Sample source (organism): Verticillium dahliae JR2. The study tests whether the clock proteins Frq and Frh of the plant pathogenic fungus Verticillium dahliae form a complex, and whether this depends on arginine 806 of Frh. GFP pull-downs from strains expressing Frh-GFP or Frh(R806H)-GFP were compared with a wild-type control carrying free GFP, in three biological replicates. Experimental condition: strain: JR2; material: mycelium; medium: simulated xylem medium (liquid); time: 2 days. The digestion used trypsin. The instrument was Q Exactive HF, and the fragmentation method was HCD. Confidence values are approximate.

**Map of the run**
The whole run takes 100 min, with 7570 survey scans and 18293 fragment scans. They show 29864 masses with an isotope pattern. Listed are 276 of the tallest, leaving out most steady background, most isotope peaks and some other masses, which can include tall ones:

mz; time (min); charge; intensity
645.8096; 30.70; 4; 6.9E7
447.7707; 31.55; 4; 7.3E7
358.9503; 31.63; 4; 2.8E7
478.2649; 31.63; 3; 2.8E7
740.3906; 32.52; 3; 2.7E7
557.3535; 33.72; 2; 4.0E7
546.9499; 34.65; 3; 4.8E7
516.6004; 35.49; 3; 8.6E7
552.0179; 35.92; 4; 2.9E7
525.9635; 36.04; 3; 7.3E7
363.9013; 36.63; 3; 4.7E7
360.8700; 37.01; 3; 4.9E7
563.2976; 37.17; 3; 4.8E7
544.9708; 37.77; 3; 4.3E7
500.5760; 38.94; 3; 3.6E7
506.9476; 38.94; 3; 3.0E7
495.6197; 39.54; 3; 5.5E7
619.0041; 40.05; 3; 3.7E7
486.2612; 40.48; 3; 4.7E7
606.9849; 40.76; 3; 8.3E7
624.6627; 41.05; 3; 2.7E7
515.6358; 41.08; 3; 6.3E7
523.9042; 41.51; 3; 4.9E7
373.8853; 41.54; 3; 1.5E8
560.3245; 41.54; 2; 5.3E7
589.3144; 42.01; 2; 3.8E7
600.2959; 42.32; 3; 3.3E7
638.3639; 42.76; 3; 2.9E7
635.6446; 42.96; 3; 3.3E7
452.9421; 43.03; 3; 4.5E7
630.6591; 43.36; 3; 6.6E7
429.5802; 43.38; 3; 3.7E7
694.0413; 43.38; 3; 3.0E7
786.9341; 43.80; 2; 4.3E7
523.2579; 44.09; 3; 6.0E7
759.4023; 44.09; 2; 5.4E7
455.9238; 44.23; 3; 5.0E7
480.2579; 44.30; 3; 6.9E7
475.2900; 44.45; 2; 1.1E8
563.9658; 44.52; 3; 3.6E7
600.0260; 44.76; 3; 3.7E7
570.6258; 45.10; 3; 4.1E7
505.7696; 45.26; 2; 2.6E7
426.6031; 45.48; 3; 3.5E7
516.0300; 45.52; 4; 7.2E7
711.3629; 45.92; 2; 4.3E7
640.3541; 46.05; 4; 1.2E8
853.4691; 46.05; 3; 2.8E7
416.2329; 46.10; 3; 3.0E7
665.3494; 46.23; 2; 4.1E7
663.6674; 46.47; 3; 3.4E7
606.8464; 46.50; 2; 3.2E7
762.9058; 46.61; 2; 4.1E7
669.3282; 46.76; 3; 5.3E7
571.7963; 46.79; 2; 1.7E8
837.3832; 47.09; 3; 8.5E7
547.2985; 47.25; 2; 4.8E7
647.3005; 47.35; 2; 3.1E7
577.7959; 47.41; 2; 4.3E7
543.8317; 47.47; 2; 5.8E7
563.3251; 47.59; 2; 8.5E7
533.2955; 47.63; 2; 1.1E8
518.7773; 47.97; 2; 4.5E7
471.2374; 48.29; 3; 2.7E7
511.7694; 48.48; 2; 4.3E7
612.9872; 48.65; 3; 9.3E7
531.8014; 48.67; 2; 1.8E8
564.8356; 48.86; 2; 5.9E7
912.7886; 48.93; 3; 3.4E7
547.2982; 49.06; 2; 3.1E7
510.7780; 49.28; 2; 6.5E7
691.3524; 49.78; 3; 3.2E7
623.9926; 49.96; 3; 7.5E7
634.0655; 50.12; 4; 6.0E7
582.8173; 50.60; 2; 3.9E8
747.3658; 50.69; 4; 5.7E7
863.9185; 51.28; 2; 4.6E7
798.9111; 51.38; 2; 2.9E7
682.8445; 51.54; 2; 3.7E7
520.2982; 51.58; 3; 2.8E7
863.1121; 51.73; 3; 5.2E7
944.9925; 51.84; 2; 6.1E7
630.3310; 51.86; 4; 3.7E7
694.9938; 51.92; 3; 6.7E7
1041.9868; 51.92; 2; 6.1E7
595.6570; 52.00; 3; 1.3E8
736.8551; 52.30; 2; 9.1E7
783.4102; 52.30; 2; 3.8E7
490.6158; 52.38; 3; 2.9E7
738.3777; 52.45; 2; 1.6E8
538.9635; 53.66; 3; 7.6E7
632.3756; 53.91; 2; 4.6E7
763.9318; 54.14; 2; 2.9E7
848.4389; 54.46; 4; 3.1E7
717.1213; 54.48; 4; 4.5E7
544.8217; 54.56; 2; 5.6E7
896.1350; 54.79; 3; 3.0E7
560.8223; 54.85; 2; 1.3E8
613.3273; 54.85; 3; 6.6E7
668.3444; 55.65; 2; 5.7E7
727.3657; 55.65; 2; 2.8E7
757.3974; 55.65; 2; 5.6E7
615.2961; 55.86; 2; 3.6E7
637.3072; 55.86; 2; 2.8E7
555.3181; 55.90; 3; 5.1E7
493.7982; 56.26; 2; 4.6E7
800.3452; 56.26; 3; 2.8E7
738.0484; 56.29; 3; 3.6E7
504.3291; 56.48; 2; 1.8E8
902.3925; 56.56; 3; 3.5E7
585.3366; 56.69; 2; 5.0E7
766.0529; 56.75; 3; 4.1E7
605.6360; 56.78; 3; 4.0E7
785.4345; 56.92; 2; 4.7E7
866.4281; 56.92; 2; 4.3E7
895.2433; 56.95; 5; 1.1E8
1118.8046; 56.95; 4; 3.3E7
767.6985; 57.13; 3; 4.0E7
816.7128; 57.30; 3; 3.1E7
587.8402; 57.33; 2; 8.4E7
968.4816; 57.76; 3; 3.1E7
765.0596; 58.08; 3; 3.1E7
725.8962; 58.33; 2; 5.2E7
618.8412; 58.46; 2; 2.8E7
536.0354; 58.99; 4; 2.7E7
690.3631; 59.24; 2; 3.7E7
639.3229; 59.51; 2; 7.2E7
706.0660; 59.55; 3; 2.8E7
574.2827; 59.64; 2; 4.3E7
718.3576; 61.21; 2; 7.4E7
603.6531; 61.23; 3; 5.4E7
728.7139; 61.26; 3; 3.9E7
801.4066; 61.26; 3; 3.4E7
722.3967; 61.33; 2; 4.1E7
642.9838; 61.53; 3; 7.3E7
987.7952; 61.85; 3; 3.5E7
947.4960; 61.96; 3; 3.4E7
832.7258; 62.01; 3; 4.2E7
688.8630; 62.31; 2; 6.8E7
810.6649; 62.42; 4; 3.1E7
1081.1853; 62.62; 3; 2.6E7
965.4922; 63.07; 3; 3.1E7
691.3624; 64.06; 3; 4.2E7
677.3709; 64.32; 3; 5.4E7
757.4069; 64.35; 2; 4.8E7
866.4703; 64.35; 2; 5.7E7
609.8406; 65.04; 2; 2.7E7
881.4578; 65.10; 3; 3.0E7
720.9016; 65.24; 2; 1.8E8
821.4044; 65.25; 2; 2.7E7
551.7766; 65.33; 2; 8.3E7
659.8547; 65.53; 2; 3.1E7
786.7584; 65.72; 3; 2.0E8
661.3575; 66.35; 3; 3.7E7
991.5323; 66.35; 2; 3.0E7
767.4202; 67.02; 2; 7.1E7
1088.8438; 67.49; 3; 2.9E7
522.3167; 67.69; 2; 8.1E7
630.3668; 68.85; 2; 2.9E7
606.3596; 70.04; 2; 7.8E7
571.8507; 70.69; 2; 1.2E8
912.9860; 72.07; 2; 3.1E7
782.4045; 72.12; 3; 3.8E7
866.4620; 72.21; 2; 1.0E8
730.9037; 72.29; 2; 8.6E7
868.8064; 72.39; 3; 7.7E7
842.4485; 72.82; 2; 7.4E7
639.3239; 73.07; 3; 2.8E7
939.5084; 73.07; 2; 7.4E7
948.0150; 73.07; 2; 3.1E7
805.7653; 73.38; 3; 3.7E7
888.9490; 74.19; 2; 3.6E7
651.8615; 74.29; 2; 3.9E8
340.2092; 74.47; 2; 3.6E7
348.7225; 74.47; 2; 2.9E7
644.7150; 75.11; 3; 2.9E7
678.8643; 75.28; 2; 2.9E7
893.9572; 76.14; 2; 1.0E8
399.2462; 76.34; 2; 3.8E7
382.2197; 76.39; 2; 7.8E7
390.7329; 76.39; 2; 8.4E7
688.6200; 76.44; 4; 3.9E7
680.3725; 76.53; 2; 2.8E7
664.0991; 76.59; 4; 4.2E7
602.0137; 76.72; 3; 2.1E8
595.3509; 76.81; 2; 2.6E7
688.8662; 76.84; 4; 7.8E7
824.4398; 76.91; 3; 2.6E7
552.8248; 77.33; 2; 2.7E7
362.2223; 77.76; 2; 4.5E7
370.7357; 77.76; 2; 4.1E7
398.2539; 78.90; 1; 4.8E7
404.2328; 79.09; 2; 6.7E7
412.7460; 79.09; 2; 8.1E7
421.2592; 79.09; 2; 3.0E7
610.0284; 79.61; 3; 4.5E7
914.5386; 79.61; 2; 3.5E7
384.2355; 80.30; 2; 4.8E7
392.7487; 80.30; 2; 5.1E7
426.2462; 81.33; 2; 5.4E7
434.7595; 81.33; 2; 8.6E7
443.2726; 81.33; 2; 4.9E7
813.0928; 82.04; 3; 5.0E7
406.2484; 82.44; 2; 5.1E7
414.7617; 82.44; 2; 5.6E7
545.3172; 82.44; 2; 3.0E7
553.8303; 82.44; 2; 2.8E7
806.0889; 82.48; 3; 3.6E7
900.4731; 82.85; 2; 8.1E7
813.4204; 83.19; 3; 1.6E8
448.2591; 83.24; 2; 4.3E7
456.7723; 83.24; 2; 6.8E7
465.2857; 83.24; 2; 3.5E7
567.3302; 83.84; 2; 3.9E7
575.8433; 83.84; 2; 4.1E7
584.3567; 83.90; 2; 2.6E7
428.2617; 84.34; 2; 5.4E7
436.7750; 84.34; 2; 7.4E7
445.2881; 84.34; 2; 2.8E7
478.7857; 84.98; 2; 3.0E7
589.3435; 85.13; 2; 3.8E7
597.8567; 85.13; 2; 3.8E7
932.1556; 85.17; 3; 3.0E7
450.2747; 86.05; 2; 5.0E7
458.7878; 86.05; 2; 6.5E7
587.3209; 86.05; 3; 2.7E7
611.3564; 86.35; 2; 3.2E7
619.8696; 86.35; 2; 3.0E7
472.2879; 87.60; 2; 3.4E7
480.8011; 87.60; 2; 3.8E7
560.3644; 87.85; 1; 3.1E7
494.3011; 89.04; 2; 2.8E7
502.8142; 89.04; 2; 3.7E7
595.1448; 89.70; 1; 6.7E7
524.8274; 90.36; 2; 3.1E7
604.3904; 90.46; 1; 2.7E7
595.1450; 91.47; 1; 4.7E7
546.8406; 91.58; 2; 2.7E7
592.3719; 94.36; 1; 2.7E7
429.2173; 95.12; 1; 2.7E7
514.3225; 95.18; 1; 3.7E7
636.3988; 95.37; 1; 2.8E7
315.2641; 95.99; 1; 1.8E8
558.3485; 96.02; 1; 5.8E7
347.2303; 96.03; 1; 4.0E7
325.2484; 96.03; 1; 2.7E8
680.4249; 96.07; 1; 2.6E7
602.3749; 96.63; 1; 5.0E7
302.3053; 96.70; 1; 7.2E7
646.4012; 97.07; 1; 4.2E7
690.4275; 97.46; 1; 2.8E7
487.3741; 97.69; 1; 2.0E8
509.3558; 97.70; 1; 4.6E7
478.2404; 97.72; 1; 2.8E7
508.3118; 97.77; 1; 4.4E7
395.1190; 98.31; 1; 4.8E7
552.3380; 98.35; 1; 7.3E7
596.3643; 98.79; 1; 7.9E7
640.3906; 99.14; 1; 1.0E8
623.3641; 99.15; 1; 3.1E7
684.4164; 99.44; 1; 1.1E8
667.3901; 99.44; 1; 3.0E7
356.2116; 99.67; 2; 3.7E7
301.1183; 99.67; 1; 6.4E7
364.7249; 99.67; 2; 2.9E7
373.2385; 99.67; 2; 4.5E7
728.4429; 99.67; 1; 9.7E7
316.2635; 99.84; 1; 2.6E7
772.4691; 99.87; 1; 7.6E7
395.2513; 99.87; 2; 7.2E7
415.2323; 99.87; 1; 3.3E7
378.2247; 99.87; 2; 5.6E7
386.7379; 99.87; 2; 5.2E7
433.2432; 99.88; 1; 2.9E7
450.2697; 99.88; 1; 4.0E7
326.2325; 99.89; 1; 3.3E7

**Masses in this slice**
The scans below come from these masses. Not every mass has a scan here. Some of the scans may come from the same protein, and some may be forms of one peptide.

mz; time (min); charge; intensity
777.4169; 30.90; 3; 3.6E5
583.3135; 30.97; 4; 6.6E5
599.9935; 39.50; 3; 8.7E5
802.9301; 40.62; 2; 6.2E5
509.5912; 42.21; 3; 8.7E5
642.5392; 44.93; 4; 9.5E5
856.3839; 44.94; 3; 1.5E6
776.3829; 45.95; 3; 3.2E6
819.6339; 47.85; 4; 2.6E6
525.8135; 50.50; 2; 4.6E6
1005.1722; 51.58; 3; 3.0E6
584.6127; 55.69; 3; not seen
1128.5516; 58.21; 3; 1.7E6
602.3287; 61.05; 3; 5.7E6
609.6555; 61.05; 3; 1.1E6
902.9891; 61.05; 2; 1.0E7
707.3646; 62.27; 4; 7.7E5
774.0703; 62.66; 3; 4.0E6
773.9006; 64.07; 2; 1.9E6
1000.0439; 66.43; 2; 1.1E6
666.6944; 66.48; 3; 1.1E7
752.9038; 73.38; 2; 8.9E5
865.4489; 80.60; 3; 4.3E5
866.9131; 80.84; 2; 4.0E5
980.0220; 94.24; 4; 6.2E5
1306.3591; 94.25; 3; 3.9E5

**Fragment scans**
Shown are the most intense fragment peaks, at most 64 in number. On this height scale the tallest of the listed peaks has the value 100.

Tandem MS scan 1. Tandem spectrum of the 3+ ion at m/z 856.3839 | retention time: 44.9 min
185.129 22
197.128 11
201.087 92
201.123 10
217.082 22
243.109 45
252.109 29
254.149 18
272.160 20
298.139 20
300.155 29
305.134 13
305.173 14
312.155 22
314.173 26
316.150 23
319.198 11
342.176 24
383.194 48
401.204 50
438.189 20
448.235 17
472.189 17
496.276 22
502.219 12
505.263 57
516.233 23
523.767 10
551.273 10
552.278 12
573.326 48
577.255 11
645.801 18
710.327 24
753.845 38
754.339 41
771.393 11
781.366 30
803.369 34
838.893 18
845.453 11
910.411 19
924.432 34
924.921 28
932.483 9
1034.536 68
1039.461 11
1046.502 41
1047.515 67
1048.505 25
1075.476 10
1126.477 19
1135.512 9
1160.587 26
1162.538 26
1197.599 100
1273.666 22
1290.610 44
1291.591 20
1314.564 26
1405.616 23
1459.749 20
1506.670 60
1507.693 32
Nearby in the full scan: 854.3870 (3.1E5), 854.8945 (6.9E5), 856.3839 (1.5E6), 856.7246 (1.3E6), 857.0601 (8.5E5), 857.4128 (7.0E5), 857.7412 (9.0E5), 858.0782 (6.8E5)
Annotation: 448.235: y3, 710.327: y5, 781.366: y6, 910.411: y7, 1126.477: y9, 1314.564: y11, 924.432: b7, 1039.461: b8, 577.255: b9²⁺, 1135.512: b9-H2O
Top candidate: LPHEFHYDNVSTSEEAFDC(cam)IR isolated at M+1
Estimated confidence: 90%
Could also be: none found
Source protein: Methylthioribose-1-phosphate isomerase (MRI1, A0A2J8DWA0)

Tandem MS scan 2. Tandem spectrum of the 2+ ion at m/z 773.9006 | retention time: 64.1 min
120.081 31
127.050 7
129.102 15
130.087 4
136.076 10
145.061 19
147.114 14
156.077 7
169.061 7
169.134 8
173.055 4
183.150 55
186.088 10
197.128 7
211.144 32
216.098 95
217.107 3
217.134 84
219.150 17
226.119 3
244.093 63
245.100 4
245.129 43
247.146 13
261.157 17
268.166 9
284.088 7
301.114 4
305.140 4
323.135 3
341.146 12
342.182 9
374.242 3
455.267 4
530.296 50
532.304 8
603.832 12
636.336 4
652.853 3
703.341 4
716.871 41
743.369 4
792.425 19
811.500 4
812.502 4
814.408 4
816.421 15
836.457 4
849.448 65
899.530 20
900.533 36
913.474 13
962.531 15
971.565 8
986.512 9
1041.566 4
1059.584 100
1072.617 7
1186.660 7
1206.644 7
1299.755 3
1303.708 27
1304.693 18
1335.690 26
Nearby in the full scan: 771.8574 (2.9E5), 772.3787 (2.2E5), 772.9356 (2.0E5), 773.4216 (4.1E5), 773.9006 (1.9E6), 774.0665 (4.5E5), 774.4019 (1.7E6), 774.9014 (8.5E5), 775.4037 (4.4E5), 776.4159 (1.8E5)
Annotation: 147.114: y1, 532.304: y5, 792.425: y7, 849.448: y8, 962.531: y9, 1059.584: y10, 530.296: y10²⁺, 1206.644: y11, 603.832: y11²⁺, 1303.708: y12, 173.055: b1, 244.093: b2, 341.146: b3, 129.102: y1-H2O, 130.087: y1-NH3, 1041.566: y10-H2O, 323.135: b3-H2O, 145.061: a1, 216.098: a2, 183.150: internal-PL-CO, 211.144: internal-PL, 217.134: internal-PF-CO, 245.129: internal-PF, 268.166: internal-PLG, 342.182: internal-PFP, 455.267: internal-PFPL, 120.081: F immonium, 136.076: Y immonium
Top candidate: (cam)-DAPFPLGPYSQAVK
Estimated confidence: 80%
Could also be: D(cam)APFPLGPYSQAVK [5%]
Source protein: Uncharacterized protein (BJF96_g8525, A0A2J8BU03)

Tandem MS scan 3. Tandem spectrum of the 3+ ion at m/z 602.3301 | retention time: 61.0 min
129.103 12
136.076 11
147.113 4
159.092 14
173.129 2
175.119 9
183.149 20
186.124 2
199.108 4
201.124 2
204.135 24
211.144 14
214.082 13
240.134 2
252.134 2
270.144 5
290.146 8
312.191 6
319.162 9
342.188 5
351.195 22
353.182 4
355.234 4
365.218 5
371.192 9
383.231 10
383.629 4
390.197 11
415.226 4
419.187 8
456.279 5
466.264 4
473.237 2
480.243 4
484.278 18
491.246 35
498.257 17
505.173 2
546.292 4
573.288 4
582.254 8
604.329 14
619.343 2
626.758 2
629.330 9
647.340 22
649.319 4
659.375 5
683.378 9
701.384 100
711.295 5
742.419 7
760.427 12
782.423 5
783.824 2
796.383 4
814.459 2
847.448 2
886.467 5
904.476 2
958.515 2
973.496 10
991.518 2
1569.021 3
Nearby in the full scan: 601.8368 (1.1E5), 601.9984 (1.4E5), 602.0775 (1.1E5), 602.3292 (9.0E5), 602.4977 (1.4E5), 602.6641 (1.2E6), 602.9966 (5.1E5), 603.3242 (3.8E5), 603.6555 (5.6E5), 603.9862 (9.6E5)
Annotation: 147.113: y1, 204.135: y2, 319.162: y3, 390.197: y4, 491.246: y5, 604.329: y6, 701.384: y7, 351.195: y7²⁺, 814.459: y8, 958.515: y10, 199.108: b2, 371.192: b4, 484.278: b5, 647.340: b6, 760.427: b7, 847.448: b8, 904.476: b9, 991.518: b10, 129.103: y1-H2O, 186.124: y2-H2O, 473.237: y5-H2O, 683.378: y7-H2O, 342.188: y7-H2O²⁺, 353.182: b4-H2O, 466.264: b5-H2O, 629.330: b6-H2O, 742.419: b7-H2O, 886.467: b9-H2O, 973.496: b10-H2O, 456.279: a5, 619.343: a6, 173.129: internal-LS-CO, 183.149: internal-IP-CO, 201.124: internal-LS, 211.144: internal-IP, 252.134: internal-PTA-H2O, 270.144: internal-PTA, 312.191: internal-PLT, 383.231: internal-PTAI, 498.257: internal-PLTAD, 546.292: internal-PTAIY, 659.375: internal-PTAIYL, 136.076: Y immonium
Top candidate: TPTAIYLSGSIPLTADGK
Estimated confidence: 95%
Could also be: none found
Source protein: Uncharacterized protein (BJF96_g8525, A0A2J8BU03)

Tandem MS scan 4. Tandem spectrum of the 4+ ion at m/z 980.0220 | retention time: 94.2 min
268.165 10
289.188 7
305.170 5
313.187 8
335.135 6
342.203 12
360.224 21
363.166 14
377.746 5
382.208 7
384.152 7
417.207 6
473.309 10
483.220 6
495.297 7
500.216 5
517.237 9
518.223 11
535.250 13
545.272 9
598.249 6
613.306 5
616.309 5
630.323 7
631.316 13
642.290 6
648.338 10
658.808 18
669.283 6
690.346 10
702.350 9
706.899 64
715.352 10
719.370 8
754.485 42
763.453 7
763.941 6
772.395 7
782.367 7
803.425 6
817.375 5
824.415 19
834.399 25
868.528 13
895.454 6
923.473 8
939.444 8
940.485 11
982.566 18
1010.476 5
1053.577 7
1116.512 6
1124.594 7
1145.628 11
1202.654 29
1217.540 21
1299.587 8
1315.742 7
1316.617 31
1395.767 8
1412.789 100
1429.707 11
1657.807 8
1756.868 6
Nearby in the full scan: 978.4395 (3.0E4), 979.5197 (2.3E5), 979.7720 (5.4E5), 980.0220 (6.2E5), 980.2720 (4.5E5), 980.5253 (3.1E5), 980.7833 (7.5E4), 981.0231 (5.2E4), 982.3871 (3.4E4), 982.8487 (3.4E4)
Annotation: 289.188: y3, 360.224: y4, 473.309: y5, 754.485: y8, 377.746: y8²⁺, 868.528: y9, 982.566: y10, 1145.628: y11, 1202.654: y12, 1315.742: y13, 1412.789: y14, 706.899: y14²⁺, 763.453: y15²⁺, 535.250: b5, 648.338: b6, 719.370: b7, 834.399: b8, 1217.540: b12, 1316.617: b13, 1429.707: b14, 1657.807: b16, 1756.868: b17, 1395.767: y14-NH3, 517.237: b5-H2O, 518.223: b5-NH3, 630.323: b6-H2O, 631.316: b6-NH3, 702.350: b7-NH3, 817.375: b8-NH3, 1299.587: b13-NH3, 268.165: internal-PLG, 313.187: internal-AQI, 335.135: internal-GNY, 342.203: internal-LLD, 363.166: internal-YAQ, 384.152: internal-PDGN, 483.220: internal-PDGNV, 545.272: internal-PLGYN
Top candidate: SIGNYIADPDGNVLLDVYAQIASIPLGYNNPALIAAAK isolated at M+2
Estimated confidence: 95%
Could also be: none found
Source protein: 4-aminobutyrate aminotransferase (BJF96_g4527, A0AA44WIH1)

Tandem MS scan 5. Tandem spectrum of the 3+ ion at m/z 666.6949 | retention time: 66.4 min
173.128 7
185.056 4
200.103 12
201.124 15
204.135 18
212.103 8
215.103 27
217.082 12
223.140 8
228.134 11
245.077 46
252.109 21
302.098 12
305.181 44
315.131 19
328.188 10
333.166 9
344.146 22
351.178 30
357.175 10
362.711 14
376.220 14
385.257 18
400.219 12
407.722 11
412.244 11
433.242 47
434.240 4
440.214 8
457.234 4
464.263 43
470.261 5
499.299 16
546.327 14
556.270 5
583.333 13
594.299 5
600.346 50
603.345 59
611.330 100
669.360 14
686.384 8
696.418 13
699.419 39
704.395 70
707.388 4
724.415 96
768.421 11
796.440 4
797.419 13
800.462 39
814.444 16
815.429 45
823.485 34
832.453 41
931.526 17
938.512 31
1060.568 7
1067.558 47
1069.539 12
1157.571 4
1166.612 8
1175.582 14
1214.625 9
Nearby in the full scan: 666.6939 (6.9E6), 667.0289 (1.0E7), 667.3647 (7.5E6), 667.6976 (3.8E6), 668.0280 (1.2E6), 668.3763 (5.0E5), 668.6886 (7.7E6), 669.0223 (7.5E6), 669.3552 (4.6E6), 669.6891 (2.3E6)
Annotation: 204.135: y2, 305.181: y3, 376.220: y4, 433.242: y5, 546.327: y6, 603.345: y7, 704.395: y8, 832.453: y9, 931.526: y10, 1060.568: y11, 1175.582: y12, 252.109: b2, 351.178: b3, 464.263: b4, 611.330: b5, 724.415: b6, 362.711: b6²⁺, 823.485: b7, 412.244: b7²⁺, 938.512: b8, 1067.558: b9, 1166.612: b10, 686.384: y8-H2O, 814.444: y9-H2O, 815.429: y9-NH3, 407.722: y9-H2O²⁺, 1157.571: y12-H2O, 333.166: b3-H2O, 594.299: b5-NH3, 707.388: b6-NH3, 583.333: a5, 696.418: a6, 215.103: internal-VD, 217.082: internal-DE-CO, 228.134: internal-VQ, 245.077: internal-DE, 328.188: internal-IVD, 344.146: internal-VDE, 357.175: internal-EVQ, 400.219: internal-QTGL
Top candidate: HNVLFIVDEVQTGLGATGK
Estimated confidence: 99%
Could also be: none found
Source protein: 4-aminobutyrate aminotransferase (BJF96_g4527, A0AA44WIH1)

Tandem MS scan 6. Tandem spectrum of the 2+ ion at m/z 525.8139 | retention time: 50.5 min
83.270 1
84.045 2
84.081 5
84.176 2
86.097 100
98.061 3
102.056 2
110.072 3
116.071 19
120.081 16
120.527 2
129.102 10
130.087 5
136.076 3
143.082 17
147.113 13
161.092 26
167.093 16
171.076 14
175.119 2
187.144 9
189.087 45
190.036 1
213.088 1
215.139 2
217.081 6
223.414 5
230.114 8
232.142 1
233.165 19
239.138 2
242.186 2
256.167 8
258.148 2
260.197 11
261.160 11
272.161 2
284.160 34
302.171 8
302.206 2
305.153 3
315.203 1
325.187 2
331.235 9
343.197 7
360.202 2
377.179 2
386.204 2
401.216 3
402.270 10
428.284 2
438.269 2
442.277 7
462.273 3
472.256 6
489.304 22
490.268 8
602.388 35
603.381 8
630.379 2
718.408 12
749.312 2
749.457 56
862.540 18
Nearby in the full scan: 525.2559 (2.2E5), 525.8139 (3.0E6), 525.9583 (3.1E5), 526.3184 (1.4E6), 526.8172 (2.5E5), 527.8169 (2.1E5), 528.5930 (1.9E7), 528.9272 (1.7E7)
Annotation: 147.113: y1, 260.197: y2, 331.235: y3, 402.270: y4, 489.304: y5, 602.388: y6, 749.457: y7, 862.540: y8, 189.087: b2, 302.171: b3, 129.102: y1-H2O, 130.087: y1-NH3, 242.186: y2-H2O, 171.076: b2-H2O, 284.160: b3-H2O, 161.092: a2, 143.082: internal-AA, 187.144: internal-TI-CO, 215.139: internal-TI, 230.114: internal-SAA, 233.165: internal-IF-CO, 256.167: internal-AAL, 261.160: internal-IF, 272.161: internal-LSA, 343.197: internal-LSAA, 84.081: K-NH3 immonium, 86.097: L/I immonium, 120.081: F immonium
Top candidate: STIFLSAALK
Estimated confidence: 99%
Could also be: none found
Source protein: Alpha-mannosidase (BJF96_g2169, A0AA45APC9)

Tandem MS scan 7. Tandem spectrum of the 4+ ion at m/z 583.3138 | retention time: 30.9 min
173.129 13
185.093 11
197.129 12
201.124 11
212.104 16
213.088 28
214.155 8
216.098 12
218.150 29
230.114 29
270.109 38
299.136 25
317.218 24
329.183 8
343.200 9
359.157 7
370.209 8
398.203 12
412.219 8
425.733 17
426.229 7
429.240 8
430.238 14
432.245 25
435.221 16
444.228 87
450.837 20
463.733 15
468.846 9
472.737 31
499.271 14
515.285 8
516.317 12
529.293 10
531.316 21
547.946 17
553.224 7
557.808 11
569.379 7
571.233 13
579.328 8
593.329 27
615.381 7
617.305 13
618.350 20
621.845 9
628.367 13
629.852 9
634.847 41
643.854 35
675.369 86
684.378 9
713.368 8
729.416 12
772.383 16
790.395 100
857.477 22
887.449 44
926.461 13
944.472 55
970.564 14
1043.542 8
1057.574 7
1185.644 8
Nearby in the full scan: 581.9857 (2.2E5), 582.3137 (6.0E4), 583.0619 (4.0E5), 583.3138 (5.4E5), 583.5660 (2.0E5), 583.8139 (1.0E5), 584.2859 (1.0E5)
Annotation: 218.150: y2, 317.218: y3, 432.245: y4, 531.316: y5, 618.350: y6, 675.369: y7, 790.395: y8, 887.449: y9, 444.228: y9²⁺, 944.472: y10, 472.737: y10²⁺, 1043.542: y11, 515.285: b4, 628.367: b5, 729.416: b6, 857.477: b7, 429.240: b7²⁺, 970.564: b8, 529.293: b9²⁺, 557.808: b10²⁺, 1185.644: b11, 593.329: b11²⁺, 643.854: b12²⁺, 201.124: y2-NH3, 329.183: y7-H2O²⁺, 772.383: y8-H2O, 435.221: y9-H2O²⁺, 926.461: y10-H2O, 463.733: y10-H2O²⁺, 634.847: b12-H2O²⁺, 684.378: b13-H2O²⁺, 185.093: internal-PD-CO, 212.104: internal-TQ-H2O, 213.088: internal-PD, 216.098: internal-SGA, 230.114: internal-TQ, 270.109: internal-GPD, 343.200: internal-LTQ, 359.157: internal-DGSV, 571.233: internal-PDGSVD
Top candidate: KKEELTQISGATVGPDGSVDVAK isolated at M+1
Estimated confidence: 99%
Could also be: none found
Source protein: Methylthioribose-1-phosphate isomerase (MRI1, A0A2J8DWA0)

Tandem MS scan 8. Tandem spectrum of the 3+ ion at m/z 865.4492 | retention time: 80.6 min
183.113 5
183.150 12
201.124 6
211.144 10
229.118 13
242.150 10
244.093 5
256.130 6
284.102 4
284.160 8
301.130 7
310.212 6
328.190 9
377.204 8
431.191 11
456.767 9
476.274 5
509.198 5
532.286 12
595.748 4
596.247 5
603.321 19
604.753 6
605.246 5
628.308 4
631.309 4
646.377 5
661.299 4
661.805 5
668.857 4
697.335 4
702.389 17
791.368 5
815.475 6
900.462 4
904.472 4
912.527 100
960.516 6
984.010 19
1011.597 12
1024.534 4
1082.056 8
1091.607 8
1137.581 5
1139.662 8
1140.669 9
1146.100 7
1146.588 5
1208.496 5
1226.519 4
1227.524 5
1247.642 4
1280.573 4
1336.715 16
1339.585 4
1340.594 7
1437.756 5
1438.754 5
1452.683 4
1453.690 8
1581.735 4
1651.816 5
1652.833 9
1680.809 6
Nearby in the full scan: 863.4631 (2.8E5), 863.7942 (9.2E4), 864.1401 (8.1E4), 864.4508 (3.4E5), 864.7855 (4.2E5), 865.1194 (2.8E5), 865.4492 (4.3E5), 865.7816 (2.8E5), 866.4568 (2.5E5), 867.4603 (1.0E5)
Annotation: 377.204: y3, 476.274: y4, 646.377: y6, 1336.715: y12, 668.857: y12²⁺, 1437.756: y13, 984.010: y18²⁺, 229.118: b2, 328.190: b3, 628.308: b5, 201.124: a2, 1438.754: y13 13C
Top candidate: IDVWNPAFDVTPHDLIDAVVTEK
Estimated confidence: 90%
Could also be: none found
Source protein: Methylthioribose-1-phosphate isomerase (MRI1, A0A2J8DWA0)

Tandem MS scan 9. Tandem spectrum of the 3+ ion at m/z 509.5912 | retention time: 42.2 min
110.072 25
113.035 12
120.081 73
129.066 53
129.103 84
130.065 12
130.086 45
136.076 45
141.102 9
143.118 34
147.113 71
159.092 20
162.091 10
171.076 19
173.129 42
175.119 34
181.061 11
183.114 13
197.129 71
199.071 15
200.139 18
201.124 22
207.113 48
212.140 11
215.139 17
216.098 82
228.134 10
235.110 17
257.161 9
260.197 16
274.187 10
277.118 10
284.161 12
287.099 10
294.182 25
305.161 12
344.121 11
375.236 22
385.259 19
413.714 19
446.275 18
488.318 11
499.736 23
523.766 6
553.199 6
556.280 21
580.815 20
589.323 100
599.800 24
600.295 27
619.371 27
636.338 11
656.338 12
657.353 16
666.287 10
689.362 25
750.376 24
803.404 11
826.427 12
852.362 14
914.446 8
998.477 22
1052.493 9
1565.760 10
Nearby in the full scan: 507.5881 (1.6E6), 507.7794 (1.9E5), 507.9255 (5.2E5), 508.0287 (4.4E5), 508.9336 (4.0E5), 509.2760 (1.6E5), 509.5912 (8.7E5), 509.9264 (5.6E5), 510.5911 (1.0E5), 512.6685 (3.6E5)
Annotation: 147.113: y1, 260.197: y2, 446.275: y3, 689.362: y6, 826.427: y7, 413.714: y7²⁺, 998.477: y9, 499.736: y9²⁺, 556.280: y10²⁺, 599.800: y11²⁺, 656.338: y12²⁺, 216.098: b2, 129.103: y1-H2O, 130.086: y1-NH3, 199.071: b2-NH3, 110.072: H immonium, 159.092: W immonium
Top candidate: TNLSIGDHGADWLK
Estimated confidence: 99%
Could also be: none found
Source protein: Methylthioribose-1-phosphate isomerase (MRI1, A0A2J8DWA0)

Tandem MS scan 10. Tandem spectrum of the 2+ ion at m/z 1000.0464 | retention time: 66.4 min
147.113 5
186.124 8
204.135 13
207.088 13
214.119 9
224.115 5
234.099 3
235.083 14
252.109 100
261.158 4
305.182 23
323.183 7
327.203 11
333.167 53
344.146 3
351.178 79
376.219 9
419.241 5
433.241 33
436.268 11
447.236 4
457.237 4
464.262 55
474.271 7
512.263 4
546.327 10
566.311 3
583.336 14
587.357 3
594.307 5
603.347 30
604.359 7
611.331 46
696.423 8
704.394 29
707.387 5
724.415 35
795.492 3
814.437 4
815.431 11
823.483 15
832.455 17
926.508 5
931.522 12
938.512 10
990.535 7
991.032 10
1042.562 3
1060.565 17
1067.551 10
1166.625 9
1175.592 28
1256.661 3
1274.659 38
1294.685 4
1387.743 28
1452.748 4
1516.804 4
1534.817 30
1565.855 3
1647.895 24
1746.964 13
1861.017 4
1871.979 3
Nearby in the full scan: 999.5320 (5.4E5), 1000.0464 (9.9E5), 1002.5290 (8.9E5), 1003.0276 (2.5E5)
Annotation: 147.113: y1, 204.135: y2, 305.182: y3, 376.219: y4, 433.241: y5, 546.327: y6, 603.347: y7, 704.394: y8, 832.455: y9, 931.522: y10, 1060.565: y11, 1175.592: y12, 1274.659: y13, 1387.743: y14, 1534.817: y15, 1647.895: y16, 1746.964: y17, 1861.017: y18, 252.109: b2, 351.178: b3, 464.262: b4, 611.331: b5, 724.415: b6, 823.483: b7, 938.512: b8, 1067.551: b9, 1166.625: b10, 1294.685: b11, 1452.748: b13, 186.124: y2-H2O, 814.437: y9-H2O, 815.431: y9-NH3, 1042.562: y11-H2O, 1256.661: y13-H2O, 1516.804: y15-H2O, 234.099: b2-H2O, 235.083: b2-NH3, 333.167: b3-H2O, 447.236: b4-NH3, 594.307: b5-NH3, 707.387: b6-NH3, 224.115: a2, 323.183: a3, 436.268: a4, 583.336: a5, 696.423: a6, 795.492: a7, 990.535: precursor-H2O²⁺, 991.032: precursor-NH3²⁺, 214.119: internal-NV, 261.158: internal-LF, 327.203: internal-NVL, 344.146: internal-VDE, 474.271: internal-NVLF
Top candidate: HNVLFIVDEVQTGLGATGK isolated at M+1
Estimated confidence: 99%
Could also be: none found
Source protein: 4-aminobutyrate aminotransferase (BJF96_g4527, A0AA44WIH1)

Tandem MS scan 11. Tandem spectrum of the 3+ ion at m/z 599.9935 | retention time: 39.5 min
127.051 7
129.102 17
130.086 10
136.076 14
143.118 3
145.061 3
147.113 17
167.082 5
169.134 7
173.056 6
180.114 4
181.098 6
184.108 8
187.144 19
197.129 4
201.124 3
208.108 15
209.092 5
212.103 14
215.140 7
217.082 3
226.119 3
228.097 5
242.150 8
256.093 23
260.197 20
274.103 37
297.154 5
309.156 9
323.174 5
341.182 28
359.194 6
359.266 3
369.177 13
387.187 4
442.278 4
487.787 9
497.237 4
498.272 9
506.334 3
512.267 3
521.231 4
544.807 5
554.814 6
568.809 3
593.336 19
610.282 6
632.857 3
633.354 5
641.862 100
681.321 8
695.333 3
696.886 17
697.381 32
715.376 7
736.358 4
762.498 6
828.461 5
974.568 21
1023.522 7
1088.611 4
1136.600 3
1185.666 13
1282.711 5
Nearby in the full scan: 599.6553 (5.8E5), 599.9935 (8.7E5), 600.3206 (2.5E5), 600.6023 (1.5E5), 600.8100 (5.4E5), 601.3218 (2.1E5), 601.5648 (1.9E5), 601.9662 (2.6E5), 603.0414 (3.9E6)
Annotation: 147.113: y1, 260.197: y2, 359.266: y3, 506.334: y4, 974.568: y8, 487.787: y8²⁺, 1088.611: y9, 544.807: y9²⁺, 1185.666: y10, 593.336: y10²⁺, 1282.711: y11, 641.862: y11²⁺, 173.056: b2, 274.103: b3, 387.187: b4, 129.102: y1-H2O, 130.086: y1-NH3, 632.857: y11-H2O²⁺, 633.354: y11-NH3²⁺, 696.886: y12-H2O²⁺, 697.381: y12-NH3²⁺, 256.093: b3-H2O, 369.177: b4-H2O, 497.237: b5-H2O, 145.061: a2, 359.194: a4, 184.108: internal-PN-CO, 187.144: internal-TI-CO, 197.129: internal-TI-H2O, 212.103: internal-PN, 215.140: internal-TI, 217.082: internal-DT, 226.119: internal-QP, 242.150: internal-IQ, 309.156: internal-PPN, 323.174: internal-QPP, 341.182: internal-PDK, 715.376: internal-PDKQFV
Top candidate: GDTIQPPNPDKQFVLK isolated at M+1
Estimated confidence: 99%
Could also be: none found
Source protein: Alpha-mannosidase (BJF96_g2169, A0AA45APC9)

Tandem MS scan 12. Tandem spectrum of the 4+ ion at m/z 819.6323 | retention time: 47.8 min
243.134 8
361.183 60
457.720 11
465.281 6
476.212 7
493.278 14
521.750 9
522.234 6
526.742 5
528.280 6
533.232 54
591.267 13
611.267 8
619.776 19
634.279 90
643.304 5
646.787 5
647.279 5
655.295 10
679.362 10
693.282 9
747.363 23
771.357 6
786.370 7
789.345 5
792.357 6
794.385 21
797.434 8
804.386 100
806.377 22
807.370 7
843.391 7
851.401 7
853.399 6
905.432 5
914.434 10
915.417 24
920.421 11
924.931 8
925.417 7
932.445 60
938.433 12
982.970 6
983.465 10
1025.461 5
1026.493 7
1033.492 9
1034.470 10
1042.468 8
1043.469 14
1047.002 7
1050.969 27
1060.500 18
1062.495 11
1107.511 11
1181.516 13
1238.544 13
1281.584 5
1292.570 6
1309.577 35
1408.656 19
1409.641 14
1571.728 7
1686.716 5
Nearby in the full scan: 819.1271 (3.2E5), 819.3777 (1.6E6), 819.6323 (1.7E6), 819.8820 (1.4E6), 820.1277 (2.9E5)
Annotation: 361.183: y3, 476.212: y4, 533.232: y5, 634.279: y6, 747.363: y7, 804.386: y8, 932.445: y9, 1060.500: y10, 982.970: y18²⁺, 1047.002: y20²⁺, 243.134: b2, 493.278: b4, 679.362: b5, 794.385: b6, 851.401: b7, 938.433: b8, 526.742: b9²⁺, 1181.516: b10, 591.267: b10²⁺, 1238.544: b11, 619.776: b11²⁺, 1309.577: b12, 655.295: b12²⁺, 1408.656: b13, 1571.728: b14, 1050.969: b19²⁺, 1107.511: b20²⁺, 914.434: b25³⁺, 915.417: y9-NH3, 457.720: y9-H2O²⁺, 1043.469: y10-NH3, 521.750: y10-H2O²⁺, 843.391: y16-NH3²⁺, 924.931: y17-NH3²⁺, 920.421: b8-H2O, 1034.470: b9-H2O, 611.267: b11-NH3²⁺, 646.787: b12-NH3²⁺, 465.281: a4, 1281.584: a12, 983.465: y18²⁺ 13C
Top candidate: LELHWDGSNEGAVYDKDGNIQQGLTGDGER isolated at M+2
Estimated confidence: 99%
Could also be: none found
Source protein: Alpha-mannosidase (BJF96_g2169, A0AA45APC9)

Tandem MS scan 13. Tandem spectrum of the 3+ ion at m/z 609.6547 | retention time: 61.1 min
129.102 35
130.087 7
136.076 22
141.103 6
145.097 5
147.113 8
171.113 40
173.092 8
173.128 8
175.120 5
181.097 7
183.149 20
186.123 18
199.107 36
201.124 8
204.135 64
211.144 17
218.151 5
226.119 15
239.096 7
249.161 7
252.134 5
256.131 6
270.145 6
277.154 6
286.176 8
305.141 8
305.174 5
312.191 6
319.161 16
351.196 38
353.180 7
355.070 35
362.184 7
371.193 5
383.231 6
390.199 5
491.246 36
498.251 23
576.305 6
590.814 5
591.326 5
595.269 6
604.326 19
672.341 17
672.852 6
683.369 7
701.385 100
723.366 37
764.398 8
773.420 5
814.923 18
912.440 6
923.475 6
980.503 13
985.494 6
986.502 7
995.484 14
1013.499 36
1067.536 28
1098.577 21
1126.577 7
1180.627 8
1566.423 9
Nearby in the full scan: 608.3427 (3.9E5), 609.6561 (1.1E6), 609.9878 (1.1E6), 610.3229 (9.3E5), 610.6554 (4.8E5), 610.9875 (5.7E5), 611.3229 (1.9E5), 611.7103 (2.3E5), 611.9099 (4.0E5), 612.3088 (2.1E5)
Annotation: -
Top candidate: no confident match

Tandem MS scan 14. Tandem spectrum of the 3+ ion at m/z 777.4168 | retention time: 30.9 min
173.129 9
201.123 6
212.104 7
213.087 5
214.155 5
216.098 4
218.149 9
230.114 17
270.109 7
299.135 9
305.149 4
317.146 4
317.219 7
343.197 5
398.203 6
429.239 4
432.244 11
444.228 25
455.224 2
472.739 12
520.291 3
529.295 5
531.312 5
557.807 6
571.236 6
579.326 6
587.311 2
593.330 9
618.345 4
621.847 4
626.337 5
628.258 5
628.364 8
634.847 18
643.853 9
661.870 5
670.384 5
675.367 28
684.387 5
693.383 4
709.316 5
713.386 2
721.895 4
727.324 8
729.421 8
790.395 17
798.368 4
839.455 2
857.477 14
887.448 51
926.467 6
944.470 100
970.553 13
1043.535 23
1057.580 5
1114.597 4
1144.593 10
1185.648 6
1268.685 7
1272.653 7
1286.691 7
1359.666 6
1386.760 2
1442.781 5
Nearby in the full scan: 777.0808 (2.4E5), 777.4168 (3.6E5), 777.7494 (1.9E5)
Annotation: 218.149: y2, 317.219: y3, 432.244: y4, 531.312: y5, 618.345: y6, 675.367: y7, 790.395: y8, 887.448: y9, 444.228: y9²⁺, 944.470: y10, 472.739: y10²⁺, 1043.535: y11, 1144.593: y12, 1272.653: y14, 1359.666: y15, 628.364: b5, 729.421: b6, 857.477: b7, 429.239: b7²⁺, 970.553: b8, 1057.580: b9, 529.295: b9²⁺, 1114.597: b10, 557.807: b10²⁺, 1185.648: b11, 593.330: b11²⁺, 1286.691: b12, 643.853: b12²⁺, 693.383: b13²⁺, 1442.781: b14, 721.895: b14²⁺, 201.123: y2-NH3, 926.467: y10-H2O, 839.455: b7-H2O, 520.291: b9-H2O²⁺, 1268.685: b12-H2O, 634.847: b12-H2O²⁺, 684.387: b13-H2O²⁺, 713.386: b14-NH3²⁺, 212.104: internal-TQ-H2O, 213.087: internal-PD, 216.098: internal-SGA, 230.114: internal-TQ, 270.109: internal-GPD, 317.146: internal-SGAT, 343.197: internal-LTQ, 571.236: internal-PDGSVD
Top candidate: KKEELTQISGATVGPDGSVDVAK isolated at M+1
Estimated confidence: 99%
Could also be: none found
Source protein: Methylthioribose-1-phosphate isomerase (MRI1, A0A2J8DWA0)

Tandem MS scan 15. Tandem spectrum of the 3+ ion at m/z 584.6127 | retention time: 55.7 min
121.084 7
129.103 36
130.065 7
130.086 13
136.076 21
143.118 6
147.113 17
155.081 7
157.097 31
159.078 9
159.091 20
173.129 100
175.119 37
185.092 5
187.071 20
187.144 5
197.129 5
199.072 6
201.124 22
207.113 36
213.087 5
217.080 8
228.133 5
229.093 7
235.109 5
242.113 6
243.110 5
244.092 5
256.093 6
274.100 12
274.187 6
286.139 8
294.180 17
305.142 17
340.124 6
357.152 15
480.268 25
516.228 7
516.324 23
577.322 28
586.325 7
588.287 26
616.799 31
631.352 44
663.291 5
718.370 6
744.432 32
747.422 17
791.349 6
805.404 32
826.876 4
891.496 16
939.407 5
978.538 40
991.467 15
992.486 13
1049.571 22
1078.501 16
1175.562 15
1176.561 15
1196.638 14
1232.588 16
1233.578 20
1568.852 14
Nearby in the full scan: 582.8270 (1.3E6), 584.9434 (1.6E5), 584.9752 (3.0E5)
Annotation: 147.113: y1, 294.180: y2, 480.268: y3, 718.370: y5, 805.404: y6, 991.467: y7, 1078.501: y8, 1175.562: y9, 588.287: y9²⁺, 1232.588: y10, 616.799: y10²⁺, 826.876: y14²⁺, 157.097: b2, 286.139: b3, 130.086: y1-NH3, 129.103: a2, 242.113: internal-GPS, 159.091: W immonium, 1176.561: y9 13C
Top candidate: VGESFGPSWSTHWFK
Estimated confidence: 99%
Could also be: none found
Source protein: Alpha-mannosidase (BJF96_g2169, A0AA45APC9)

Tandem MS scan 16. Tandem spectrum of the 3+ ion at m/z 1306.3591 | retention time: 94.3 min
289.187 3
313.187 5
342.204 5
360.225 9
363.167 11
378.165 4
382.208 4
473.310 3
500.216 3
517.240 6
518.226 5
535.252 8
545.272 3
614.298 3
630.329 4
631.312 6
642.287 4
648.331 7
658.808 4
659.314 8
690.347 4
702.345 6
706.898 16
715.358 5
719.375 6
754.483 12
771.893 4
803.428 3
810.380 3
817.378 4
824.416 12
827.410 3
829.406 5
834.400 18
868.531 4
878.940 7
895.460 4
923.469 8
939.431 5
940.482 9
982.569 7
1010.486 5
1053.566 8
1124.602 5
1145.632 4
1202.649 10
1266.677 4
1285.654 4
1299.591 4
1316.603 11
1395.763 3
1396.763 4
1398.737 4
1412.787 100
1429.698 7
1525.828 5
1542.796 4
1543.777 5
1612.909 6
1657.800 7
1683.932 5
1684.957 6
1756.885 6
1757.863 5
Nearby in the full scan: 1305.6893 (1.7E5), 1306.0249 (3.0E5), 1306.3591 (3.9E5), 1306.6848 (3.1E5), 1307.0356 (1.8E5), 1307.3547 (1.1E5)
Annotation: 289.187: y3, 360.225: y4, 473.310: y5, 754.483: y8, 868.531: y9, 982.569: y10, 1145.632: y11, 1202.649: y12, 1412.787: y14, 706.898: y14²⁺, 1612.909: y16, 1683.932: y17, 535.252: b5, 648.331: b6, 719.375: b7, 834.400: b8, 1316.603: b13, 1429.698: b14, 1542.796: b15, 1657.800: b16, 1756.885: b17, 1395.763: y14-NH3, 517.240: b5-H2O, 518.226: b5-NH3, 630.329: b6-H2O, 631.312: b6-NH3, 702.345: b7-NH3, 817.378: b8-NH3, 1299.591: b13-NH3, 313.187: internal-AQI, 342.204: internal-LLD, 363.167: internal-YAQ, 378.165: internal-DVY, 545.272: internal-PLGYN, 659.314: internal-PLGYNN, 1396.763: y14-NH3 13C
Top candidate: SIGNYIADPDGNVLLDVYAQIASIPLGYNNPALIAAAK isolated at M+2
Estimated confidence: 95%
Could also be: none found
Source protein: 4-aminobutyrate aminotransferase (BJF96_g4527, A0AA44WIH1)

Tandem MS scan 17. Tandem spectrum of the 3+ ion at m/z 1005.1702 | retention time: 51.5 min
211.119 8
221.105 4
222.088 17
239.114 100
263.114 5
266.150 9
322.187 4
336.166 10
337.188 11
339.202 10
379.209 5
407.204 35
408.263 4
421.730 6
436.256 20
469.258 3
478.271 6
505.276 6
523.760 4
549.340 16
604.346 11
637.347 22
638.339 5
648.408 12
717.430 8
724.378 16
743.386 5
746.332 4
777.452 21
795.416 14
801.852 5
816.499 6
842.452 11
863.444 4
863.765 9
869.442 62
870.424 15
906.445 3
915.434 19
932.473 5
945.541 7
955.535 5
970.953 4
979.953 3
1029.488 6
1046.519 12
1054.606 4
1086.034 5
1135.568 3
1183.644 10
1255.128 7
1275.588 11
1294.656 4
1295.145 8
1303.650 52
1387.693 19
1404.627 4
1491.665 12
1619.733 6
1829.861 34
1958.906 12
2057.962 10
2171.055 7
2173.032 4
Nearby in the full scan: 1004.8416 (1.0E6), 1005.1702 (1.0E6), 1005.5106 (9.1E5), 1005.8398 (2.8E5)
Annotation: 322.187: y2, 469.258: y3, 637.347: y5, 724.378: y6, 795.416: y7, 932.473: y8, 1046.519: y9, 523.760: y9²⁺, 1275.588: y12, 1404.627: y13, 1491.665: y14, 746.332: y14²⁺, 1619.733: y15, 1829.861: y17, 915.434: y17²⁺, 1958.906: y18, 979.953: y18²⁺, 2057.962: y19, 1029.488: y19²⁺, 2171.055: y20, 1086.034: y20²⁺, 1135.568: y21²⁺, 1255.128: y24²⁺, 1303.650: y25²⁺, 1387.693: y27²⁺, 239.114: b2, 336.166: b3, 407.204: b4, 743.386: b8, 842.452: b9, 421.730: b9²⁺, 955.535: b10, 478.271: b10²⁺, 1054.606: b11, 1183.644: b12, 801.852: y15-NH3²⁺, 970.953: y18-H2O²⁺, 1294.656: y25-H2O²⁺, 1295.145: y25-NH3²⁺, 221.105: b2-H2O, 211.119: a2, 379.209: a4, 266.150: internal-PAP, 337.188: internal-APPA, 339.202: internal-PIQ, 436.256: internal-PPAAV, 505.276: internal-PAPPAA, 549.340: internal-PPAAVI
Top candidate: THPAPPAAVIVEPIQSEGGDNHASPAFFR isolated at M+1
Estimated confidence: 99%
Could also be: none found
Source protein: 4-aminobutyrate aminotransferase (BJF96_g4527, A0AA44WIH1)

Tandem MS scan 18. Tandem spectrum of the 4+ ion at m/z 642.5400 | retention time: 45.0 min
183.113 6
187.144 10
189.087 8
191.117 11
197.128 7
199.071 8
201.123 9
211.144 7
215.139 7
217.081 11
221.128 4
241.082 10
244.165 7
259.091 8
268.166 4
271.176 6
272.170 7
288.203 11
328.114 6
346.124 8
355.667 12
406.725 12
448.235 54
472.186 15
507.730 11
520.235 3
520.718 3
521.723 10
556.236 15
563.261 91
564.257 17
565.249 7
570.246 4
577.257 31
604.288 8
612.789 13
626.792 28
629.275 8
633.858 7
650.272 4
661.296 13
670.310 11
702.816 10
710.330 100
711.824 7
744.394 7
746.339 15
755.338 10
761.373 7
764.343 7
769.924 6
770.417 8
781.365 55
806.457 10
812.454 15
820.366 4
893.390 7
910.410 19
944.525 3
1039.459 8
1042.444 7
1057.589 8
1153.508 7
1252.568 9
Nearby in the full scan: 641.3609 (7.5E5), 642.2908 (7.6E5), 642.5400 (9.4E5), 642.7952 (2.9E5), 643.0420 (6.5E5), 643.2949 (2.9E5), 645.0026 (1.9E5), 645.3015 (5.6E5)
Annotation: 288.203: y2, 448.235: y3, 563.261: y4, 710.330: y5, 355.667: y5²⁺, 781.365: y6, 910.410: y7, 211.144: b2, 761.373: b6, 1039.459: b8, 520.235: b8²⁺, 1153.508: b9, 577.257: b9²⁺, 1252.568: b10, 626.792: b10²⁺, 670.310: b11²⁺, 764.343: b13²⁺, 893.390: b15²⁺, 271.176: y2-NH3, 661.296: b11-H2O²⁺, 711.824: b12-H2O²⁺, 755.338: b13-H2O²⁺, 189.087: internal-ST, 199.071: internal-SE-H2O, 217.081: internal-SE, 241.082: internal-EE-H2O, 259.091: internal-EE, 328.114: internal-SEE-H2O, 346.124: internal-SEE
Top candidate: LPHEFHYDNVSTSEEAFDC(cam)IR isolated at M+1
Estimated confidence: 99%
Could also be: none found
Source protein: Methylthioribose-1-phosphate isomerase (MRI1, A0A2J8DWA0)

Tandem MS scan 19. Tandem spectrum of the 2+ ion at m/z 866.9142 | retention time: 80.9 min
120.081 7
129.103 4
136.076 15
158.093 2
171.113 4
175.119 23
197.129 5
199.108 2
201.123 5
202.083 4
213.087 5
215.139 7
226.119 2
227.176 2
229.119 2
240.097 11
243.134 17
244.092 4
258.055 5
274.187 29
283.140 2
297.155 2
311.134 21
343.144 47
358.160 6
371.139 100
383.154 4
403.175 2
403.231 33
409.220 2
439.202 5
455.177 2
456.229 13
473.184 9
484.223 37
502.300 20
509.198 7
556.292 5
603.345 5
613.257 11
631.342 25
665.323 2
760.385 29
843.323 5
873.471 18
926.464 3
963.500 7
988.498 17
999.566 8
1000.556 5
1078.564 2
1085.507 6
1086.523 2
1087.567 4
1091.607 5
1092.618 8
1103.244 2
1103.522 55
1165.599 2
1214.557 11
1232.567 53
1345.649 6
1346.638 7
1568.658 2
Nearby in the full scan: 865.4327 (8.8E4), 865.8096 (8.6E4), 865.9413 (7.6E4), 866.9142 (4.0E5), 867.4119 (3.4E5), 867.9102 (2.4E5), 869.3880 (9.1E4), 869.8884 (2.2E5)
Annotation: 175.119: y1, 274.187: y2, 403.231: y3, 502.300: y4, 631.342: y5, 760.385: y6, 873.471: y7, 988.498: y8, 1103.522: y9, 1232.567: y10, 1345.649: y11, 158.093: y1-NH3, 1085.507: y9-H2O, 1214.557: y10-H2O, 258.055: b2-NH3, 371.139: b3-NH3, 484.223: b4-NH3, 843.323: b7-NH3, 201.123: internal-DL-CO, 215.139: internal-LE-CO, 227.176: internal-LL, 229.119: internal-DL, 243.134: internal-LE, 358.160: internal-LED
Top candidate: C(cam)NLLEDDLEEVEVR
Estimated confidence: 90%
Could also be: none found
Source protein: Alpha-mannosidase (BJF96_g2169, A0AA45APC9)

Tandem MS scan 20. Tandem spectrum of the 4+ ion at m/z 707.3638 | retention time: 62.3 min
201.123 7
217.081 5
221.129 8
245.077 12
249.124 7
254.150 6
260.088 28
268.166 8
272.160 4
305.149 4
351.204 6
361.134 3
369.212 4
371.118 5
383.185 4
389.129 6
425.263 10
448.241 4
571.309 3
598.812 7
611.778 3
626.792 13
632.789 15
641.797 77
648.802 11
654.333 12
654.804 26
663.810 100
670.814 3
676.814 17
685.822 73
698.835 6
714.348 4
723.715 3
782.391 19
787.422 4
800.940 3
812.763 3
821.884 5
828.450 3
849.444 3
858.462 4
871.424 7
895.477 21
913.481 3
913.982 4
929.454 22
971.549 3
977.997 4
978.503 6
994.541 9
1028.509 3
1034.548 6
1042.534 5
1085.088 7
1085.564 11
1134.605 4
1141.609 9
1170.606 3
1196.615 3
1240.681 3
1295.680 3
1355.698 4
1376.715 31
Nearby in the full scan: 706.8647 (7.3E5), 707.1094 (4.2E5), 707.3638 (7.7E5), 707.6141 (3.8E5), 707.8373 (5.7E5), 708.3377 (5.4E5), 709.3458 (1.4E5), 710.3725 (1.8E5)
Annotation: 425.263: y3, 654.333: y5, 782.391: y6, 895.477: y7, 448.241: y7²⁺, 994.541: y8, 1141.609: y9, 571.309: y9²⁺, 1240.681: y10, 1355.698: y11, 849.444: y14²⁺, 913.481: y15²⁺, 977.997: y16²⁺, 1034.548: y17²⁺, 723.715: y18³⁺, 1134.605: y19²⁺, 812.763: y21³⁺, 260.088: b3, 389.129: b4, 383.185: y6-NH3²⁺, 371.118: b4-H2O, 361.134: a4, 254.150: internal-AVT-H2O, 268.166: internal-PAV, 272.160: internal-AVT, 369.212: internal-PAVT, 913.982: y15²⁺ 13C, 978.503: y16²⁺ 13C
Top candidate: SGDEPAVTIEQVDKDVFVLQNDHLR isolated at M+2
Estimated confidence: 99%
Could also be: none found
Source protein: Alpha-mannosidase (BJF96_g2169, A0AA45APC9)

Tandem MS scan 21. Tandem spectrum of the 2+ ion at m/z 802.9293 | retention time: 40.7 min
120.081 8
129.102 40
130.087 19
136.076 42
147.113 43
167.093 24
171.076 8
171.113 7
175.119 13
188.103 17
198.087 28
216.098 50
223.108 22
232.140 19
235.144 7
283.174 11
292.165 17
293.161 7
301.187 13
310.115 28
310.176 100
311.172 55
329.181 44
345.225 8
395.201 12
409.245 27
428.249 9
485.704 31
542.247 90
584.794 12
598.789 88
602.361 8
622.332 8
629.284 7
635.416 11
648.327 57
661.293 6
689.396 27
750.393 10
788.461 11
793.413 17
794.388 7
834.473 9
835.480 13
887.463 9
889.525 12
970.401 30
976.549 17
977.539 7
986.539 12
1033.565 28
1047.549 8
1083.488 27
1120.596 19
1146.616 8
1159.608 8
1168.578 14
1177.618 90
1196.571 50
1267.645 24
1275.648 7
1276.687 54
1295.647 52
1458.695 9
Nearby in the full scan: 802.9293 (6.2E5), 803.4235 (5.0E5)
Annotation: 175.119: y1, 232.140: y2, 345.225: y3, 602.361: y6, 689.396: y7, 788.461: y8, 976.549: y10, 1033.565: y11, 1120.596: y12, 1177.618: y13, 1276.687: y14, 216.098: b2, 329.181: b3, 428.249: b4, 1159.608: y13-H2O, 198.087: b2-H2O, 311.172: b3-H2O, 188.103: a2, 301.187: a3
Top candidate: NTIVGSGSTVSGSIIGR
Estimated confidence: 99%
Could also be: none found
Source protein: Mannose-1-phosphate guanyltransferase (BJF96_g5852, A0A2J8EIF9)

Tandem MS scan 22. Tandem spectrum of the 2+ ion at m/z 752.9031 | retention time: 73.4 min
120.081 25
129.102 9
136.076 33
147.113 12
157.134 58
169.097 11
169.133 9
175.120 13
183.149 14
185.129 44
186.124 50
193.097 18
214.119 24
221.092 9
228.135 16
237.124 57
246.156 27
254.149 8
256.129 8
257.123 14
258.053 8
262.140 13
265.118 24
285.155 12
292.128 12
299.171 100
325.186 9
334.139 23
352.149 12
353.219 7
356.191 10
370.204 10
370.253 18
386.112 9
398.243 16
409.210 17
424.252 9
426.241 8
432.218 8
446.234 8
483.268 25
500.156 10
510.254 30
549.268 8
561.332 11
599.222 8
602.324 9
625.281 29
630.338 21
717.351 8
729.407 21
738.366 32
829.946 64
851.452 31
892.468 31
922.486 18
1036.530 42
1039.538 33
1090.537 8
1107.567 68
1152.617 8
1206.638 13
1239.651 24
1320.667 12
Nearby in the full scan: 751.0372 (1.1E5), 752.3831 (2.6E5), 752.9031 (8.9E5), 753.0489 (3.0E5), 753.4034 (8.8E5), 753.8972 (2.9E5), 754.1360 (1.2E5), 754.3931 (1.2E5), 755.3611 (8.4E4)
Annotation: 147.113: y1, 262.140: y2, 409.210: y3, 510.254: y4, 625.281: y5, 738.366: y6, 851.452: y7, 922.486: y8, 1036.530: y9, 1107.567: y10, 1206.638: y11, 1320.667: y12, 185.129: b2, 299.171: b3, 398.243: b4, 129.102: y1-H2O, 1090.537: y10-NH3, 157.134: a2, 186.124: internal-NV-CO, 214.119: internal-NV, 228.135: internal-LN, 257.123: internal-ANA, 285.155: internal-NVA, 356.191: internal-VANA, 120.081: F immonium
Top candidate: ALNVANAIIDTFDK
Estimated confidence: 99%
Could also be: none found
Source protein: Alpha-mannosidase (BJF96_g2169, A0AA45APC9)

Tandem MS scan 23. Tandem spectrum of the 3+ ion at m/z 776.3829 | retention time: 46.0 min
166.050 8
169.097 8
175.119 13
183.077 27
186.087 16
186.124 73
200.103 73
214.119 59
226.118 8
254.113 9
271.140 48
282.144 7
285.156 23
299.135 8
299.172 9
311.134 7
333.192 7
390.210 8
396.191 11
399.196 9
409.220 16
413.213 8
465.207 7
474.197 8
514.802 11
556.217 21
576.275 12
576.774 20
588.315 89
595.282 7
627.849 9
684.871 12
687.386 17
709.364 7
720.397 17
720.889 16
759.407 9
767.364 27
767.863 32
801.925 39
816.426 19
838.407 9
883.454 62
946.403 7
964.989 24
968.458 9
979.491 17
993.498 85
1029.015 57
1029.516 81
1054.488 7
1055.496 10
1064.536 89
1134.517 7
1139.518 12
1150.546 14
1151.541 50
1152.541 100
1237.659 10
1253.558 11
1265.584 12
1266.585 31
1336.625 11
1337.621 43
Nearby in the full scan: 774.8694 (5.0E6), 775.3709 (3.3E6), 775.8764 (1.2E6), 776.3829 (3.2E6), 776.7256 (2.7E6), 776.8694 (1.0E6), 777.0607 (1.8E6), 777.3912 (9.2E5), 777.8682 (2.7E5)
Annotation: 175.119: y1, 759.407: y6, 514.802: y8²⁺, 627.849: y10²⁺, 684.871: y11²⁺, 720.397: y12²⁺, 801.925: y13²⁺, 883.454: y14²⁺, 964.989: y15²⁺, 993.498: y16²⁺, 1029.015: y17²⁺, 1064.536: y18²⁺, 200.103: b2, 271.140: b3, 399.196: b5, 1237.659: y10-NH3, 183.077: b2-NH3, 254.113: b3-NH3, 1029.516: y17²⁺ 13C
Top candidate: AQAAGYYYANPELRPNLPYR
Estimated confidence: 90%
Could also be: none found
Source protein: 4-aminobutyrate aminotransferase (BJF96_g4527, A0AA44WIH1)

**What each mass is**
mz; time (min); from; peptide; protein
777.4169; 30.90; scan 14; KKEELTQISGATVGPDGSVDVAK isolated at M+1; MRI1
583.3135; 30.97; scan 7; KKEELTQISGATVGPDGSVDVAK isolated at M+1; MRI1
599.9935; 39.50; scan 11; GDTIQPPNPDKQFVLK isolated at M+1; Alpha-mannosidase (A0AA45APC9)
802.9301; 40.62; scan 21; NTIVGSGSTVSGSIIGR; Mannose-1-phosphate guanyltransferase (A0A2J8EIF9)
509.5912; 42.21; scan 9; TNLSIGDHGADWLK; MRI1
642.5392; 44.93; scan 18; LPHEFHYDNVSTSEEAFDC(cam)IR isolated at M+1; MRI1
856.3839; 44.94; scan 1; LPHEFHYDNVSTSEEAFDC(cam)IR isolated at M+1; MRI1
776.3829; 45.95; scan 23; AQAAGYYYANPELRPNLPYR; 4-aminobutyrate aminotransferase (A0AA44WIH1)
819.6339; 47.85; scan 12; LELHWDGSNEGAVYDKDGNIQQGLTGDGER isolated at M+2; Alpha-mannosidase (A0AA45APC9)
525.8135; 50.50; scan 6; STIFLSAALK; Alpha-mannosidase (A0AA45APC9)
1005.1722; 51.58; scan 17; THPAPPAAVIVEPIQSEGGDNHASPAFFR isolated at M+1; 4-aminobutyrate aminotransferase (A0AA44WIH1)
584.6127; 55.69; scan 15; VGESFGPSWSTHWFK; Alpha-mannosidase (A0AA45APC9)
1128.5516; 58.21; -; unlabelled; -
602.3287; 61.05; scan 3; TPTAIYLSGSIPLTADGK; Uncharacterized protein (A0A2J8BU03)
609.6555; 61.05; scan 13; unlabelled; -
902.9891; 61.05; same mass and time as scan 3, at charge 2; TPTAIYLSGSIPLTADGK; Uncharacterized protein (A0A2J8BU03)
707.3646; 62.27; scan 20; SGDEPAVTIEQVDKDVFVLQNDHLR isolated at M+2; Alpha-mannosidase (A0AA45APC9)
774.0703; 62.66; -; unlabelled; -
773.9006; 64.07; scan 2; (cam)-DAPFPLGPYSQAVK (site uncertain); Uncharacterized protein (A0A2J8BU03)
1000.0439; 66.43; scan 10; HNVLFIVDEVQTGLGATGK isolated at M+1; 4-aminobutyrate aminotransferase (A0AA44WIH1)
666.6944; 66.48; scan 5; HNVLFIVDEVQTGLGATGK; 4-aminobutyrate aminotransferase (A0AA44WIH1)
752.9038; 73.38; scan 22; ALNVANAIIDTFDK; Alpha-mannosidase (A0AA45APC9)
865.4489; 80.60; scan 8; IDVWNPAFDVTPHDLIDAVVTEK; MRI1
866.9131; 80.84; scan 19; C(cam)NLLEDDLEEVEVR; Alpha-mannosidase (A0AA45APC9)
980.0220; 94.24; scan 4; SIGNYIADPDGNVLLDVYAQIASIPLGYNNPALIAAAK isolated at M+2; 4-aminobutyrate aminotransferase (A0AA44WIH1)
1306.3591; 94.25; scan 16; SIGNYIADPDGNVLLDVYAQIASIPLGYNNPALIAAAK isolated at M+2; 4-aminobutyrate aminotransferase (A0AA44WIH1)

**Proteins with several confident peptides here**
- Scans 1, 7, 8, 9, 14 and 18: 4 peptides of Methylthioribose-1-phosphate isomerase (MRI1, A0A2J8DWA0). These scans cover residues 22-42, 138-151, 305-327 and 338-360 of its 388 residues.
- Scans 2 and 3: 2 peptides of Uncharacterized protein (BJF96_g8525, A0A2J8BU03). These scans cover residues 11-42 of its 134 residues.
- Scans 4, 5, 10, 16, 17 and 23: 4 peptides of 4-aminobutyrate aminotransferase (BJF96_g4527, A0AA44WIH1). These scans cover residues 85-122, 286-314, 323-341 and 363-382 of its 502 residues.
- Scans 6, 11, 12, 15, 19, 20 and 22: 7 peptides of Alpha-mannosidase (BJF96_g2169, A0AA45APC9). These scans cover residues 151-165, 180-209, 241-256, 294-307, 760-784, 871-880 and 1106-1119 of its 1140 residues.